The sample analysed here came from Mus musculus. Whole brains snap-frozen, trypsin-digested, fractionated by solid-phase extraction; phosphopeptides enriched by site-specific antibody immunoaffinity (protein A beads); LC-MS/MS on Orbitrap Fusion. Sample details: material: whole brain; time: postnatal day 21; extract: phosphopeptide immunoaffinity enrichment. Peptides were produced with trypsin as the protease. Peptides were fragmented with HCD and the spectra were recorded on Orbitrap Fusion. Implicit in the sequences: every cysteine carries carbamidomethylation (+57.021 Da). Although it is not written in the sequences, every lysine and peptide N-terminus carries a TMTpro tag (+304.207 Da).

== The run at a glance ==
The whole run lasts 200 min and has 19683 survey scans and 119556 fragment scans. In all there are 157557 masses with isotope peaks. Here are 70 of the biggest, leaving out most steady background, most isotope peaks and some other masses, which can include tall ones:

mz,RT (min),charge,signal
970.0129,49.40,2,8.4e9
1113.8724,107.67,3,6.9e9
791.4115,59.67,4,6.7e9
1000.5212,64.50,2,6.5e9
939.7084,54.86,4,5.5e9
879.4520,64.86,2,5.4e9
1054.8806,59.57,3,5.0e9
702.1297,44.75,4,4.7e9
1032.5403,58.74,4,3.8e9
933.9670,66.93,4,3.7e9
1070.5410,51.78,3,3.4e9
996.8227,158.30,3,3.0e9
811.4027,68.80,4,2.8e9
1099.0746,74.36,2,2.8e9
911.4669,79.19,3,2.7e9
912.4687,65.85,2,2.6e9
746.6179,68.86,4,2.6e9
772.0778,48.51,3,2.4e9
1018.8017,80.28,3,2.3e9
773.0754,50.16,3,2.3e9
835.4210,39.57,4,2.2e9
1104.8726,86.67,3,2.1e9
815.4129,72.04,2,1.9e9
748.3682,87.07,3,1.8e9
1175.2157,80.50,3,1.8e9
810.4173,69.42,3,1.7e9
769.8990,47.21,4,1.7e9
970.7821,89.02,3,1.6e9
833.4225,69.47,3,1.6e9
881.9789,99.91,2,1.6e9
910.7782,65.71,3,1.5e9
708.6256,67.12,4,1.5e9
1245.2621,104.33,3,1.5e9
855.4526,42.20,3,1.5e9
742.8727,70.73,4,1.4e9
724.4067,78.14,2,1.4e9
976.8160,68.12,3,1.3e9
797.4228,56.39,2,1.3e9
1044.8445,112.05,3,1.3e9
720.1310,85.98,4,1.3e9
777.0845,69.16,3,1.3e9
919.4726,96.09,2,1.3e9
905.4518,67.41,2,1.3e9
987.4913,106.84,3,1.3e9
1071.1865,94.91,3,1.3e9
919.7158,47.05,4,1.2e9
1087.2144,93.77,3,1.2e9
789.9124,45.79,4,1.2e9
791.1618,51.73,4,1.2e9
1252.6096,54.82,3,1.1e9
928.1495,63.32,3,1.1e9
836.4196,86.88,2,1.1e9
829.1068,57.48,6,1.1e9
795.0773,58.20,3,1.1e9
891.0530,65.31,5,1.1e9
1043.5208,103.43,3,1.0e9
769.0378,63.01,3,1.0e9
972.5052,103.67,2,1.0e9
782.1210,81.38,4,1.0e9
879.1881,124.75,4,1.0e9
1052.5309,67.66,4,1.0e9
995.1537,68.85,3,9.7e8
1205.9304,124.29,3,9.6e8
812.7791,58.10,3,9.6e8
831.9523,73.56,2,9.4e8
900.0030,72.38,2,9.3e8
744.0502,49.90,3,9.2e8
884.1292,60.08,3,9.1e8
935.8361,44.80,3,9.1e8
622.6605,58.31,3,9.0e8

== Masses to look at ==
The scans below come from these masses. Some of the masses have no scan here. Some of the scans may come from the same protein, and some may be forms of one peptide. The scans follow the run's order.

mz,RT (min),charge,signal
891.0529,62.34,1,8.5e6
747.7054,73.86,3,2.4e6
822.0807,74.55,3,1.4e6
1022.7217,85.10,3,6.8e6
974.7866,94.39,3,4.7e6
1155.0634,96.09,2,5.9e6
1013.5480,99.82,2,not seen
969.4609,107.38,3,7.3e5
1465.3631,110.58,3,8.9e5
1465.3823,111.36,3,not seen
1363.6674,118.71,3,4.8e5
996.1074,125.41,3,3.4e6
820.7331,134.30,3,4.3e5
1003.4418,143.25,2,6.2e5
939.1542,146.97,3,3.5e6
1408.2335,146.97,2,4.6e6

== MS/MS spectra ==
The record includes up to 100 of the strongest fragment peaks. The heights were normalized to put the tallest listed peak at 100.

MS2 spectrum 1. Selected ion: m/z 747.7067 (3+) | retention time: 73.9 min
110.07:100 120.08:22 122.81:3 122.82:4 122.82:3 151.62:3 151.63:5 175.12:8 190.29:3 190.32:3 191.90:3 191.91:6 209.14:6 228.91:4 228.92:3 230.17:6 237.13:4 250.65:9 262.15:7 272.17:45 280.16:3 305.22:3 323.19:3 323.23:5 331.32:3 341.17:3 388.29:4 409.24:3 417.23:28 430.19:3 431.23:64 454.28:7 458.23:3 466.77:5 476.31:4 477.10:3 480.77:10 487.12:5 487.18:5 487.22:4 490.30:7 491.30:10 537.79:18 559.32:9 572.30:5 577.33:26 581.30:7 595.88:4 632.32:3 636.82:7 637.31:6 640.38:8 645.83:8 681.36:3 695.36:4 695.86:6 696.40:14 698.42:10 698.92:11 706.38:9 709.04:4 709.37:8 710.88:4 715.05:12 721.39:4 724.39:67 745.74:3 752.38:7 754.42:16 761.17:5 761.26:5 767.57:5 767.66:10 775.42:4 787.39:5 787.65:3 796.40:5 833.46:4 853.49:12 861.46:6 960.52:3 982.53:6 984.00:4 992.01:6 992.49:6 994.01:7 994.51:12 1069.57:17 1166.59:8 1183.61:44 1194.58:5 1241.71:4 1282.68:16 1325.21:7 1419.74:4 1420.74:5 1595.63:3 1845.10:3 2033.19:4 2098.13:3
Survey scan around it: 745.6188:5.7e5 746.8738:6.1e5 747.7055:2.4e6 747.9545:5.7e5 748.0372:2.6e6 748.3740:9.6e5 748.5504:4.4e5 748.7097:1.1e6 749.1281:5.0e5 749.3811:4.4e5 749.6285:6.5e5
Putative peptide: GQSFHVNSEVNSVLS[+79.9663]PR
How sure: very strong, 98%
Alternative assignments: nothing close
Protein: Pumilio homolog 1 (Pum1, Q80U78)
Ions assigned: 110.07 immonium H; 120.08 immonium F; 175.12 y1+; 209.14 int. HV-CO; 237.13 int. HV; 272.17 y2+; 305.22 intact tag; 430.19 int. VNSE; 431.23 b5++; 454.28 y4-H3PO4+; 480.77 b6++; 490.30 b2+; 537.79 b7++; 559.32 b3-H2O+; 572.30 b8-H2O++; 577.33 b3+; 581.30 b8++; 636.82 b9-H2O++; 637.31 b9-NH3++; 640.38 y6-H3PO4+; 645.83 b9++; 695.36 b10++; 695.86 b10++ isotope; 696.40 a4+; 706.38 b4-H2O+; 715.05 prec-H3PO4+++; 724.39 b4+; 752.38 b11++; 754.42 y7-H3PO4+; 787.39 b12-NH3++; 833.46 a5+; 853.49 y8-H3PO4+; 861.46 b5+; 960.52 b6+; 982.53 y9-H3PO4+; 1069.57 y10-H3PO4+; 1183.61 y11-H3PO4+; 1282.68 y12-H3PO4+; 1419.74 y13-H3PO4+; 1420.74 y13-H3PO4+ isotope

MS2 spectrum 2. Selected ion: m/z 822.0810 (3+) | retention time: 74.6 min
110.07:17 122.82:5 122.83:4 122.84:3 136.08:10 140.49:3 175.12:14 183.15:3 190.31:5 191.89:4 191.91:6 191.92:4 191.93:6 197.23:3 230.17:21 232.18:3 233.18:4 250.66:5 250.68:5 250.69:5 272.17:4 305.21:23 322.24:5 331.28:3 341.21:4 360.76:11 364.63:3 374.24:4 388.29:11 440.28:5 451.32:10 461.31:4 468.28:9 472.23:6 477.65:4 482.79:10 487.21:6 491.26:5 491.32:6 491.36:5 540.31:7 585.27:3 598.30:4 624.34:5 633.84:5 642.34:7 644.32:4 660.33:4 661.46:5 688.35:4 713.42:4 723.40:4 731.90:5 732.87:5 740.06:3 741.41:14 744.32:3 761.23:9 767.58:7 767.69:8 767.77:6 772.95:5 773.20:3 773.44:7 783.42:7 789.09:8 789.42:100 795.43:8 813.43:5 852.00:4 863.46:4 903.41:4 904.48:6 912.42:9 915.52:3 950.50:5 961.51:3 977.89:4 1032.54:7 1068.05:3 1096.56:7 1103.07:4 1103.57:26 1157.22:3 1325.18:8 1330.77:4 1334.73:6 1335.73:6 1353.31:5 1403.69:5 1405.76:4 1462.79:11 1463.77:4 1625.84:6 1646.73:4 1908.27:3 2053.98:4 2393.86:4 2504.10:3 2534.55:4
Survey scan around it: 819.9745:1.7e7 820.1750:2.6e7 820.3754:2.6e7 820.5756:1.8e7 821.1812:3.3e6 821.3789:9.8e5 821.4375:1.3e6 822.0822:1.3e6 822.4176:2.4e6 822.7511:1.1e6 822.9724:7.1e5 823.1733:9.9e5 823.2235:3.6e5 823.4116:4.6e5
Putative peptide: YSSVYGAS[+79.9663]VSDEDLKR
How sure: weak, 55%
Alternative assignments: YSSVYGASVS[+79.9663]DEDLKR (weak, 40%)
Protein: MICOS complex subunit Mic19 (Chchd3, Q9CRB9)
Ions assigned for the first candidate: 136.08 immonium Y; 175.12 y1+; 305.21 intact tag; 360.76 y3++; 440.28 a1+; 468.28 b1+; 482.79 y5++; 540.31 y6++; 642.34 b3+; 713.42 a4+; 723.40 b4-H2O+; 731.90 y11-H3PO4++; 741.41 b4+; 789.42 prec-H3PO4+++; 813.43 y12-H3PO4++; 904.48 b5+; 1032.54 b7+; 1334.73 y9-H3PO4+; 1335.73 y9-H3PO4+ isotope; 1405.76 y10-H3PO4+; 1462.79 y11-H3PO4+; 1625.84 y12-H3PO4+

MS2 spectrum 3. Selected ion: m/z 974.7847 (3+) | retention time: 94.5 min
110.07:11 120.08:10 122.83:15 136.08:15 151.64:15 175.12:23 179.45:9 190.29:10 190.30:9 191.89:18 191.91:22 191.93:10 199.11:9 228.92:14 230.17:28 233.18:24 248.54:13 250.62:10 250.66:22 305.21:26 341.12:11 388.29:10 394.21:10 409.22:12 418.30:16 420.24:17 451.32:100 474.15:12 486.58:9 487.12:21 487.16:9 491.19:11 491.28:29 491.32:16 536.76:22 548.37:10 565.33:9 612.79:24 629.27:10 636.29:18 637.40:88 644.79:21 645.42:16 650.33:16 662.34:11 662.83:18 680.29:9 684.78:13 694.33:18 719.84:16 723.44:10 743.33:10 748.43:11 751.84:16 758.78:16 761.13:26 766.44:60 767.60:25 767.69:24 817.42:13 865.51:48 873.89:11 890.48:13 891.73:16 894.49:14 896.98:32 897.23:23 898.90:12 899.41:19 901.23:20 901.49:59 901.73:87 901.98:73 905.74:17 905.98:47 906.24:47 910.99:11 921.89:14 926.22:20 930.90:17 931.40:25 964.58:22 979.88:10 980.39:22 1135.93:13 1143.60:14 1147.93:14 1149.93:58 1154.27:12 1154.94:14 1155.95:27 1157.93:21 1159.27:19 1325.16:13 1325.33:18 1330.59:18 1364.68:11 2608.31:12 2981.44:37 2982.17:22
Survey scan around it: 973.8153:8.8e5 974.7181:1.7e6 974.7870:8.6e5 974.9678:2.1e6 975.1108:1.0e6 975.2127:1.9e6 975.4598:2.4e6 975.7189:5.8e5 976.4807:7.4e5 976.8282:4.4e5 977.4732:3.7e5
Putative peptide: LM[+15.9949]HDAS[+79.9663]DSEVDQDDVVEWK
How sure: strong, 95%
Alternative assignments: nothing close
Protein: Activity-dependent neuroprotector homeobox protein (Adnp, Q9Z103)
Ions assigned: 110.07 immonium H; 305.21 intact tag; 409.22 b4++; 418.30 b1+; 451.32 y1+; 474.15 int. DQDD; 536.76 b7-H3PO4++; 565.33 b2+; 629.27 b8++; 637.40 y2+; 644.79 b9-H3PO4++; 684.78 b9-H2O++; 694.33 b10-H3PO4++; 748.43 y3-H2O+; 751.84 b11-H3PO4++; 766.44 y3+; 817.42 b4+; 865.51 y4+; 930.90 b14-H3PO4++; 931.40 b14-H3PO4++ isotope; 964.58 y5+; 979.88 b14++

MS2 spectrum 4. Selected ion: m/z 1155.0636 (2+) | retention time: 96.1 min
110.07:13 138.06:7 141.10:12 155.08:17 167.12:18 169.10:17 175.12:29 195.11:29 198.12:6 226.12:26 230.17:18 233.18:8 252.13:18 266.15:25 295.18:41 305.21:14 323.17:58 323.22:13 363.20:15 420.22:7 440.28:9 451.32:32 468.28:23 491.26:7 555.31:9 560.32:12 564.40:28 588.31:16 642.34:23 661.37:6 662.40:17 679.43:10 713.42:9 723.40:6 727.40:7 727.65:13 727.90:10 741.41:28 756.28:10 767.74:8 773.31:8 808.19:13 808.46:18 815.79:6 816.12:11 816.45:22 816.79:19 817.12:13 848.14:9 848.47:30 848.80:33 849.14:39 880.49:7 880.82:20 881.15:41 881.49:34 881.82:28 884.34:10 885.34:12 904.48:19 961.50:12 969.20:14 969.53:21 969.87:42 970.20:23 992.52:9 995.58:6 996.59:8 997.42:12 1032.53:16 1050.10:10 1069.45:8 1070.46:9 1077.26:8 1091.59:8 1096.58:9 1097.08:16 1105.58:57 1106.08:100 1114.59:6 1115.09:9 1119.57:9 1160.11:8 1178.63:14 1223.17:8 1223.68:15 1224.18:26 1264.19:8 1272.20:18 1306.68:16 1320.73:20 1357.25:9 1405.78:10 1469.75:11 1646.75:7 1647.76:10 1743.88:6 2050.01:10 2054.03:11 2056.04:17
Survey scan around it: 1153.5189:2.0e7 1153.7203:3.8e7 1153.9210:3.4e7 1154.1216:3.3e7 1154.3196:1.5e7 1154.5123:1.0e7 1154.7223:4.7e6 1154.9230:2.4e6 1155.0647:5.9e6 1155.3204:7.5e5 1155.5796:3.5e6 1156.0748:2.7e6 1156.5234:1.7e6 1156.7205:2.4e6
Putative peptide: YSSVYGASVS[+79.9663]DEDLK via the M+1 peak
How sure: very strong, 99%
Alternative assignments: nothing close
Protein: MICOS complex subunit Mic19 (Chchd3, Q9CRB9)
Ions assigned: 305.21 intact tag; 440.28 a1+; 451.32 y1+; 468.28 b1+; 555.31 b2+; 564.40 y2+; 642.34 b3+; 662.40 y3-NH3+; 679.43 y3+; 713.42 a4+; 723.40 b4-H2O+; 741.41 b4+; 904.48 b5+; 961.50 b6+; 992.52 y6-H3PO4+; 1032.53 b7+; 1091.59 y7-H3PO4+; 1105.58 prec-H3PO4++; 1106.08 prec-H3PO4++ isotope; 1119.57 b8+; 1178.63 y8-H3PO4+; 1306.68 y10-H3PO4+; 1469.75 y11-H3PO4+; 1646.75 b13-H3PO4+; 1647.76 b13-H3PO4+ isotope

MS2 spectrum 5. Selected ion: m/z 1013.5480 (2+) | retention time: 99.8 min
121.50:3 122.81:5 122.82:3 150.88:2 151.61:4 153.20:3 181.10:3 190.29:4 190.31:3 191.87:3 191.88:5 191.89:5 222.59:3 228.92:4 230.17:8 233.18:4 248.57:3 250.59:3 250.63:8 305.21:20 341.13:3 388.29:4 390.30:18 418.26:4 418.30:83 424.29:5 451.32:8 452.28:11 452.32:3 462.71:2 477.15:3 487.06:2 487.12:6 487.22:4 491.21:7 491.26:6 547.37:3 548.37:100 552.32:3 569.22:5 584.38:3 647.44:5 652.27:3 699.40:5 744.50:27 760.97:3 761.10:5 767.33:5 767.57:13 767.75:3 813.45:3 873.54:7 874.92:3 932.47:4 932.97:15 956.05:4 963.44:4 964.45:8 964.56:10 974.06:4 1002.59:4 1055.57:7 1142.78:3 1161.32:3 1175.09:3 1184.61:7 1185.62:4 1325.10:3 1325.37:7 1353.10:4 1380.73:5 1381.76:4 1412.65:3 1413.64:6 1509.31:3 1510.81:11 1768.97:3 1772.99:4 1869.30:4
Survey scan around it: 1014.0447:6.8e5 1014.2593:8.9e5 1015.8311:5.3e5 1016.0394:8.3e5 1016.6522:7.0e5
Putative peptide: IPS[+79.9663]DNLEEPVPK
How sure: very strong, 99%
Alternative assignments: nothing close
Protein: Activity-dependent neuroprotector homeobox protein (Adnp, Q9Z103)
Ions assigned: 305.21 intact tag; 390.30 a1+; 418.30 b1+; 451.32 y1+; 548.37 y2+; 584.38 b3-H3PO4+; 647.44 y3+; 699.40 b4-H3PO4+; 744.50 y4+; 813.45 b5-H3PO4+; 873.54 y5+; 964.56 prec-H3PO4++; 1002.59 y6+; 1055.57 b7-H3PO4+; 1184.61 b8-H3PO4+; 1380.73 b10-H3PO4+; 1510.81 y11-H3PO4+

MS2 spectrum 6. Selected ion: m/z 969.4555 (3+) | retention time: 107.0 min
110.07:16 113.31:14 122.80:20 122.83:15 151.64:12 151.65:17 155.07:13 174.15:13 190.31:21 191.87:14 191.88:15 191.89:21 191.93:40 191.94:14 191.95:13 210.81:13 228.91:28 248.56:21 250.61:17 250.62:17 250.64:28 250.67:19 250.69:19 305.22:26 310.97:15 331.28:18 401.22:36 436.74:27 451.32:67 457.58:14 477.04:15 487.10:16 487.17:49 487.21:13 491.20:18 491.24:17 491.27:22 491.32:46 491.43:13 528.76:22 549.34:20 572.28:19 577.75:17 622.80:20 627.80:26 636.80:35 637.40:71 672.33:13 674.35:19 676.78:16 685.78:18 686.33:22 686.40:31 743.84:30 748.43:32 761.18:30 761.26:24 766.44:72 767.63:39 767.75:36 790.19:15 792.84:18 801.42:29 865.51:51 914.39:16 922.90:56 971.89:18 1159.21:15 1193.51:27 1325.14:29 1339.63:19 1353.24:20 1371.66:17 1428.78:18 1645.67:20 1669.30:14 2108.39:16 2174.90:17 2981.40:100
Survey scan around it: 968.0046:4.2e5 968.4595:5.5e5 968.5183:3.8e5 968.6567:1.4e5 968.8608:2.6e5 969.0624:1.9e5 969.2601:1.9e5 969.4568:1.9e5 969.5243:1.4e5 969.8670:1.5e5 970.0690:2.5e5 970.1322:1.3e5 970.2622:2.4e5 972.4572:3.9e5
Against scan 3, the neutral mass is about 15.99 Da lighter. Recurring here: that scan's y1+, y2+, y3+ and y4+. Shifted by that mass, divided by the ion's charge: that scan's b2+ to 549.34, b4+ to 801.42, b4++ to 401.22, b14++ to 971.89.
Putative peptide: LMHDAS[+79.9663]DSEVDQDDVVEWK
How sure: very strong, 98%
Alternative assignments: nothing close
Protein: Activity-dependent neuroprotector homeobox protein (Adnp, Q9Z103)
Ions assigned: 110.07 immonium H; 305.22 intact tag; 401.22 b4++; 436.74 b5++; 451.32 y1+; 528.76 b7-H3PO4++; 549.34 b2+; 572.28 b8-H3PO4++; 577.75 b7++; 636.80 b9-H3PO4++; 637.40 y2+; 676.78 b9-H2O++; 685.78 b9++; 686.33 b10-H3PO4++; 686.40 b3+; 743.84 b11-H3PO4++; 748.43 y3-H2O+; 766.44 y3+; 792.84 b11++; 801.42 b4+; 865.51 y4+; 922.90 b14-H3PO4++; 971.89 b14++; 1371.66 b10-H3PO4+

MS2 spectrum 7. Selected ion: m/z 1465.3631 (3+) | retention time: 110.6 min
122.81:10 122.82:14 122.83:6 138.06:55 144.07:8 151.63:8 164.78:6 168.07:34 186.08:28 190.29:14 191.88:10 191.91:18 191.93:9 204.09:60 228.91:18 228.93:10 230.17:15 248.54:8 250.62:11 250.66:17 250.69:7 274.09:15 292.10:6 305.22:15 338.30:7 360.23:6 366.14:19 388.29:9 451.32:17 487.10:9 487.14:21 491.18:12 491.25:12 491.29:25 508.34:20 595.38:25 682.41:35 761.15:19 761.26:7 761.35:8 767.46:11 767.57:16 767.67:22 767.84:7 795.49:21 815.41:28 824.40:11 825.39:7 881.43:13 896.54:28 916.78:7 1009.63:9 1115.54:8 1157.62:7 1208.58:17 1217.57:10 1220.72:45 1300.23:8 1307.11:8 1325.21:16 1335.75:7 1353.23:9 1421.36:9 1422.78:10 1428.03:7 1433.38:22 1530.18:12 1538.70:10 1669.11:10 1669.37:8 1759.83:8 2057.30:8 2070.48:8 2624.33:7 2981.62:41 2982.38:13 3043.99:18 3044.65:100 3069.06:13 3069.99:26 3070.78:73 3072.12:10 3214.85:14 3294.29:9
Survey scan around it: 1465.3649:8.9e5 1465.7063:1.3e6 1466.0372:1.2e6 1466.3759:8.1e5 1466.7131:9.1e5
Putative peptide: STSEN[+0.9840]KEEDMLSGT[+79.9663]EADAGCGLSDPNLTLSSGK
How sure: strong, 90%
Alternative assignments: nothing close
Protein: Leucine-rich repeat-containing protein 47 (Lrrc47, Q505F5)
Ions assigned: 305.22 intact tag; 451.32 y1+; 508.34 y2+; 595.38 y3+; 682.41 y4+; 795.49 y5+; 815.41 b9++; 824.40 b5+; 896.54 y6+; 1009.63 y7+; 1115.54 b15-H3PO4++; 1208.58 b17-H3PO4++; 1217.57 y21++; 1220.72 y9+; 1335.75 y10+; 1422.78 y11+; 1530.18 b23++; 1538.70 b24-H3PO4++

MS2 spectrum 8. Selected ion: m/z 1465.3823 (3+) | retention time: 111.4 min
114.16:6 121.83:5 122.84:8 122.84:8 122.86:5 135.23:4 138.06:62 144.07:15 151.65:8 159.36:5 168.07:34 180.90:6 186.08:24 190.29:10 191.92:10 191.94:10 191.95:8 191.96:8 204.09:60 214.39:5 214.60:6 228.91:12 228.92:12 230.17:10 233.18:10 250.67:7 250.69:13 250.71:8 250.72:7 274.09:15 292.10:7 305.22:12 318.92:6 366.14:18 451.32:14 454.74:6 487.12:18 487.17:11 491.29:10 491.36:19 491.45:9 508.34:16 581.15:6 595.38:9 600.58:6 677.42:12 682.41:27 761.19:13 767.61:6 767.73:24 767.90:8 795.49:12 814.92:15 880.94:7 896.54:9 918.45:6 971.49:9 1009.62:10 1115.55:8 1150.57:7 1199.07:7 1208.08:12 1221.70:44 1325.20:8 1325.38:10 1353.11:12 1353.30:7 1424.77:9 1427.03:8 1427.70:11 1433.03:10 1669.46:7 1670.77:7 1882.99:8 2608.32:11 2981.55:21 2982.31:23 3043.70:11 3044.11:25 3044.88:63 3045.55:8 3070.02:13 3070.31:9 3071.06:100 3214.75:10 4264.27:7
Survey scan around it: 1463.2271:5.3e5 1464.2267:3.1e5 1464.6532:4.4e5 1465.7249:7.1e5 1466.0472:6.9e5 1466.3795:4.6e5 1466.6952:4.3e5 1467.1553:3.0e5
Same precursor as scan 7. A modification may sit on another residue here, which would move the fragments between the two sites. Recurring here: scan 7's y1+, y2+, y3+, y4+, y5+, y6+ and y7+.
Putative peptide: STSENKEEDMLS[+79.9663]GTEADAGCGLSDPN[+0.9840]LTLSSGK
How sure: strong, 90%
Alternative assignments: nothing close
Protein: Leucine-rich repeat-containing protein 47 (Lrrc47, Q505F5)
Ions assigned: 305.22 intact tag; 451.32 y1+; 508.34 y2+; 595.38 y3+; 682.41 y4+; 795.49 y5+; 814.92 b9++; 896.54 y6+; 971.49 b12-H3PO4++; 1009.62 y7+; 1150.57 b16-H3PO4++; 1208.08 b17-H3PO4++; 1221.70 y9+

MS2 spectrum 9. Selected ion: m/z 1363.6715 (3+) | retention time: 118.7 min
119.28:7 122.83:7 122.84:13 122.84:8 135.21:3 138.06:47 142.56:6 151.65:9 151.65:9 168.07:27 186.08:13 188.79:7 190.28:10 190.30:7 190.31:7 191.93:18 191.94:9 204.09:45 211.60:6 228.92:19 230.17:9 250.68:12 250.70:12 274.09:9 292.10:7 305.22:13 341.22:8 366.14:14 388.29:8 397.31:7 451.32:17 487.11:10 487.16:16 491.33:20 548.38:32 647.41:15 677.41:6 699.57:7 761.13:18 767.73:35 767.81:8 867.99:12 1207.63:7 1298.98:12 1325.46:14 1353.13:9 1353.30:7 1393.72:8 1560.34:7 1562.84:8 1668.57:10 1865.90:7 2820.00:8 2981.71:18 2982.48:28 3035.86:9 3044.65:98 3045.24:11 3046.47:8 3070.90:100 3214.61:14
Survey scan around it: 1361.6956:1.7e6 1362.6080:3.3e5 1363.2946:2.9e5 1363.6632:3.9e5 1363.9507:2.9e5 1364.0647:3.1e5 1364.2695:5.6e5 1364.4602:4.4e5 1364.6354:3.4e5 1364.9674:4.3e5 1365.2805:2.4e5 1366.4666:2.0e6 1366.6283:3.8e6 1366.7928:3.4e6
Putative peptide: unidentified

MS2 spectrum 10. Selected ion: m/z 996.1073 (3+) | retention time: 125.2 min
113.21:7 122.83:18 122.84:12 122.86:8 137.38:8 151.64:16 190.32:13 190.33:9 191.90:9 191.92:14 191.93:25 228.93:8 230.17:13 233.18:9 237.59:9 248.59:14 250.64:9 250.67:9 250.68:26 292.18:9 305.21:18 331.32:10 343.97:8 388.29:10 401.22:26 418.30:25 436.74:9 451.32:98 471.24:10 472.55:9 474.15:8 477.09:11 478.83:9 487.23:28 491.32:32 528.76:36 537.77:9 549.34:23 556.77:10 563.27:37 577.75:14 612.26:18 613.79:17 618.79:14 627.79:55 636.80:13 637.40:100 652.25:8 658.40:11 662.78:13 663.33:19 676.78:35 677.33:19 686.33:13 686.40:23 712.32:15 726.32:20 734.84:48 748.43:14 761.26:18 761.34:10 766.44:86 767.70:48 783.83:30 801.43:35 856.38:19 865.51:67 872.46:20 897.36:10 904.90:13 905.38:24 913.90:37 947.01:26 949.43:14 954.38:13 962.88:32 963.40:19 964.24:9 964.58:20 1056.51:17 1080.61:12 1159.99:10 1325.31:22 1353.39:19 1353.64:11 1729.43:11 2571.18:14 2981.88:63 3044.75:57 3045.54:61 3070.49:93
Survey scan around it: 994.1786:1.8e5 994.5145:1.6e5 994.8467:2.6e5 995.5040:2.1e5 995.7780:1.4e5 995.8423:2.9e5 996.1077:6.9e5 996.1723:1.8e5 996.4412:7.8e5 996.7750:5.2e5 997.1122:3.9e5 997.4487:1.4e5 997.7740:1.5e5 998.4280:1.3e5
Compared with scan 6, the neutral mass is about 79.96 Da heavier. Recurring here: that scan's b4+, b4++, b5++, b7++, y1+, y2+, y3+ and y4+.
Putative peptide: LMHDAS[+79.9663]DS[+79.9663]EVDQDDVVEWK
How sure: very strong, 99%
Alternative assignments: nothing close
Protein: Activity-dependent neuroprotector homeobox protein (Adnp, Q9Z103)
Ions assigned: 305.21 intact tag; 401.22 b4++; 418.30 b1+; 436.74 b5++; 451.32 y1+; 471.24 b6-H3PO4++; 474.15 int. DQDD; 528.76 b7-H3PO4++; 549.34 b2+; 577.75 b7++; 612.26 b8-H3PO4++; 637.40 y2+; 658.40 a3+; 676.78 b9-H3PO4++; 686.40 b3+; 748.43 y3-H2O+; 766.44 y3+; 783.83 b11-H3PO4++; 801.43 b4+; 865.51 y4+; 872.46 b5+; 962.88 b14-H3PO4++; 964.58 y5+; 1056.51 b7-H3PO4+

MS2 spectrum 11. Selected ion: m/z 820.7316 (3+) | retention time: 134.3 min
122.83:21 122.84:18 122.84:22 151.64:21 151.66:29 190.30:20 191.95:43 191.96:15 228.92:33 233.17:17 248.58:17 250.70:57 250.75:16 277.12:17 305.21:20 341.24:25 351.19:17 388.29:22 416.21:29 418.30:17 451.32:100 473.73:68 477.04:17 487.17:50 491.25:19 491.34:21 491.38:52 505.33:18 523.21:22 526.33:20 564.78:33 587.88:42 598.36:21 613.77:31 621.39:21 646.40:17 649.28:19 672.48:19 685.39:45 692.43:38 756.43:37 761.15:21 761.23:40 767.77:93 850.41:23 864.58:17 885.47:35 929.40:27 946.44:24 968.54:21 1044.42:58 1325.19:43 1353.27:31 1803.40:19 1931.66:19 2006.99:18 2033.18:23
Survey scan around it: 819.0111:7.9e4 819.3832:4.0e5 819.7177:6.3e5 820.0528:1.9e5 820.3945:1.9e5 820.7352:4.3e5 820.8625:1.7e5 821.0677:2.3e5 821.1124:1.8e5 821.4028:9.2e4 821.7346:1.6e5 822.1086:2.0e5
Putative peptide: AQS[+79.9663]EEDLSALFEASM[+15.9949]K
How sure: strong, 90%
Alternative assignments: nothing close
Protein: Hydroxyacid-oxoacid transhydrogenase, mitochondrial (Adhfe1, Q8R0N6)
Ions assigned: 305.21 intact tag; 451.32 y1+; 598.36 y2+; 621.39 y3-CH4SO+; 685.39 y3+; 692.43 y4-CH4SO+; 756.43 y4+; 885.47 y5+; 929.40 b5+; 946.44 b6-H3PO4+; 968.54 y6-CH4SO+; 1044.42 b6+

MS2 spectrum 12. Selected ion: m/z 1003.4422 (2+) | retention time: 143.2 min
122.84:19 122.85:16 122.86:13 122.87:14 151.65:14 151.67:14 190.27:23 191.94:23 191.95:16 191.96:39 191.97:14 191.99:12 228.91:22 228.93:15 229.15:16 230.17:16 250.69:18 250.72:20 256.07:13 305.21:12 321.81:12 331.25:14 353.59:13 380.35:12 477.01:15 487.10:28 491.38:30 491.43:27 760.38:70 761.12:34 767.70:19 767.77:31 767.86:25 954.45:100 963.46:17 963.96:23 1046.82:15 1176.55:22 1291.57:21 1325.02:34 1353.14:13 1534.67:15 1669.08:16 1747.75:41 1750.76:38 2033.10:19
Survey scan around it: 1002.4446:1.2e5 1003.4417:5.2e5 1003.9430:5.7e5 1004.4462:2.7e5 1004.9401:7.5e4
Putative peptide: S[+79.9663]QDDAMVDYFFQR
How sure: strong, 90%
Alternative assignments: nothing close
Protein: Pumilio homolog 1 (Pum1, Q80U78)
Ions assigned: 305.21 intact tag; 760.38 y5+; 954.45 prec-H3PO4++; 1176.55 y9+; 1291.57 y10+; 1534.67 y12+

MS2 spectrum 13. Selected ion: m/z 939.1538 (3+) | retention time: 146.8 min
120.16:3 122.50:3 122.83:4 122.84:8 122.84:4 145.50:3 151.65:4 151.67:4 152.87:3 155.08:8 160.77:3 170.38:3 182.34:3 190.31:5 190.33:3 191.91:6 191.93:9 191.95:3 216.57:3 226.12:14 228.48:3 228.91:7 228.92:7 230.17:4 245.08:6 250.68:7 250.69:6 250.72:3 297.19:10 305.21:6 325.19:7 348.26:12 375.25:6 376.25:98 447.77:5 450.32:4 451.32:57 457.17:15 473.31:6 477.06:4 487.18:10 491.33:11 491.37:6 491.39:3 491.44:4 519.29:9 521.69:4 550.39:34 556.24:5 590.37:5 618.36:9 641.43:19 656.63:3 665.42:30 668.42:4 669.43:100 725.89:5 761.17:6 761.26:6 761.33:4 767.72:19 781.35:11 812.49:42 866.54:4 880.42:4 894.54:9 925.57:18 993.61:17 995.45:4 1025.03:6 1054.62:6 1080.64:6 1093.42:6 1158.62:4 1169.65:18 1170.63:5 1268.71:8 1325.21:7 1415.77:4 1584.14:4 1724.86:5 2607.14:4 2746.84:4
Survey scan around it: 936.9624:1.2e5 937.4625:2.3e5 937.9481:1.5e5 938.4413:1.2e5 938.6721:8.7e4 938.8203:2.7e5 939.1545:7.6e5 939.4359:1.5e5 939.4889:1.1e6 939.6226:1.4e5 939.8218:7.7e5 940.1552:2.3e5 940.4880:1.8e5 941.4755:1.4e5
Putative peptide: APPVPGAVSGGS[+79.9663]GEVDELFDVK
How sure: strong, 95%
Alternative assignments: nothing close
Protein: Coatomer subunit epsilon (Cope, O89079)
Ions assigned: 155.08 int. PG; 226.12 int. PGA; 245.08 int. DE; 305.21 intact tag; 325.19 int. VPGA; 348.26 a1+; 376.25 b1+; 451.32 y1+; 473.31 b2+; 519.29 y6-NH3++; 550.39 y2+; 641.43 a4+; 665.42 y3+; 669.43 b4+; 812.49 y4+; 866.54 a7+; 894.54 b7+; 925.57 y5+; 993.61 b8+; 1025.03 y18-H3PO4++; 1054.62 y6+; 1080.64 b9+; 1169.65 y7+; 1268.71 y8+; 1724.86 y14-H3PO4+

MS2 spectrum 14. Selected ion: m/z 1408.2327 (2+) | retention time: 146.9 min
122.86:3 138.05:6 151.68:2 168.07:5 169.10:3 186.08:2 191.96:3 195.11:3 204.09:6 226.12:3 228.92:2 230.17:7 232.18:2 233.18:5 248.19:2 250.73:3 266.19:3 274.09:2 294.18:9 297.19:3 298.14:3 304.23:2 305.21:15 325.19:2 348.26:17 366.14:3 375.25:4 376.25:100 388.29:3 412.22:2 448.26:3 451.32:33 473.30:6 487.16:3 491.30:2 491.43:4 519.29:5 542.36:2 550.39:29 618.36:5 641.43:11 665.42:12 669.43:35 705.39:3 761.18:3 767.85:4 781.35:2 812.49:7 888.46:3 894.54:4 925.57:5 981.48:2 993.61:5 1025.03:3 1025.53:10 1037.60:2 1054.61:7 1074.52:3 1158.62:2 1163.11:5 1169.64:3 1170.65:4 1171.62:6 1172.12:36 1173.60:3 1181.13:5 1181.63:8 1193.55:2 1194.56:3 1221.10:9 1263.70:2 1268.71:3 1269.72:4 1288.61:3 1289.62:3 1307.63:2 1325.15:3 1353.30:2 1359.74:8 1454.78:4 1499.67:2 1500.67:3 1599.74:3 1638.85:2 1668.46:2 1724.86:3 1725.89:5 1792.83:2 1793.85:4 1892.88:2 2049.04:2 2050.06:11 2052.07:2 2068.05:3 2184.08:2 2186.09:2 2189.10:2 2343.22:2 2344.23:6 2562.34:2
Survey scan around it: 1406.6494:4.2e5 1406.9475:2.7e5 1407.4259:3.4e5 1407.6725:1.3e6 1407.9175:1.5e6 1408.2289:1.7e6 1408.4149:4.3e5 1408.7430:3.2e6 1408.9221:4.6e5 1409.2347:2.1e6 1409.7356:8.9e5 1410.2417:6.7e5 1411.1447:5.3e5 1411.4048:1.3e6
Same neutral mass as scan 13, at another charge and at about the same time. The peaks in common include scan 13's y1+, y2+, y3+, y4+, y5+, y6+, y7+ and y8+.
Putative peptide: APPVPGAVSGGS[+79.9663]GEVDELFDVK
How sure: weak, 50%
Alternative assignments: APPVPGAVS[+79.9663]GGSGEVDELFDVK (weak, 50%)
Protein: Coatomer subunit epsilon (Cope, O89079)
Ions assigned for the first candidate: 195.11 int. PP; 226.12 int. PGA; 294.18 int. PPV; 305.21 intact tag; 325.19 int. VPGA; 348.26 a1+; 376.25 b1+; 412.22 int. PGAVS; 448.26 int. PPVPG; 451.32 y1+; 473.30 b2+; 519.29 int. PPVPGA; 542.36 a3+; 550.39 y2+; 641.43 a4+; 665.42 y3+; 669.43 b4+; 812.49 y4+; 894.54 b7+; 925.57 y5+; 993.61 b8+; 1025.03 y18-H3PO4++; 1054.61 y6+; 1169.64 y7+; 1170.65 y7+ isotope; 1171.62 y21-H3PO4++; 1263.70 b12-H3PO4+; 1268.71 y8+; 1269.72 y8+ isotope; 1454.78 y10+; 1724.86 y14-H3PO4+; 2049.04 y18-H3PO4+

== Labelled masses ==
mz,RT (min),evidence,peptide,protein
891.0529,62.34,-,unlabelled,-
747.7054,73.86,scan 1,GQSFHVNSEVNSVLS[+79.9663]PR,Pum1
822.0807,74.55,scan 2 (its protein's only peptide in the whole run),YSSVYGAS[+79.9663]VSDEDLKR (site uncertain),Chchd3 (rests on one peptide)
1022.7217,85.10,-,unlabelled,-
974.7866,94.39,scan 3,LM[+15.9949]HDAS[+79.9663]DSEVDQDDVVEWK,Adnp
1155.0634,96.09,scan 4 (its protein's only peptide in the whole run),YSSVYGASVS[+79.9663]DEDLK via the M+1 peak,Chchd3 (rests on one peptide)
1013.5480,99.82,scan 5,IPS[+79.9663]DNLEEPVPK,Adnp
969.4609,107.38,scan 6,LMHDAS[+79.9663]DSEVDQDDVVEWK,Adnp
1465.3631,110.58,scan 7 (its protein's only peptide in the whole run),STSEN[+0.9840]KEEDMLSGT[+79.9663]EADAGCGLSDPNLTLSSGK,Lrrc47 (rests on one peptide)
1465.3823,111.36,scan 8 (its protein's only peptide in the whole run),STSENKEEDMLS[+79.9663]GTEADAGCGLSDPN[+0.9840]LTLSSGK,Lrrc47 (rests on one peptide)
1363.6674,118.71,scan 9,unlabelled,-
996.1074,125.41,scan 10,LMHDAS[+79.9663]DS[+79.9663]EVDQDDVVEWK,Adnp
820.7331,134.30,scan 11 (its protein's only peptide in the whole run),AQS[+79.9663]EEDLSALFEASM[+15.9949]K,Adhfe1 (rests on one peptide)
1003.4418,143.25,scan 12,S[+79.9663]QDDAMVDYFFQR,Pum1
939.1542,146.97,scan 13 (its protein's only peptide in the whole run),APPVPGAVSGGS[+79.9663]GEVDELFDVK,Cope (rests on one peptide)
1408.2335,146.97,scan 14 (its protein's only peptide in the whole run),APPVPGAVSGGS[+79.9663]GEVDELFDVK (site uncertain),Cope (rests on one peptide)

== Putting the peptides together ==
- Scans 1 and 12: 2 peptides of Pumilio homolog 1 (Pum1, Q80U78). These scans cover residues 75-87 and 195-211 of its 1189 residues.
- Scans 2 and 4: 2 peptides of MICOS complex subunit Mic19 (Chchd3, Q9CRB9). These scans cover residues 49-64 of its 227 residues.
- Scans 3, 5, 6 and 10: 2 peptides of Activity-dependent neuroprotector homeobox protein (Adnp, Q9Z103). These scans cover residues 902-913 and 954-972 of its 1108 residues.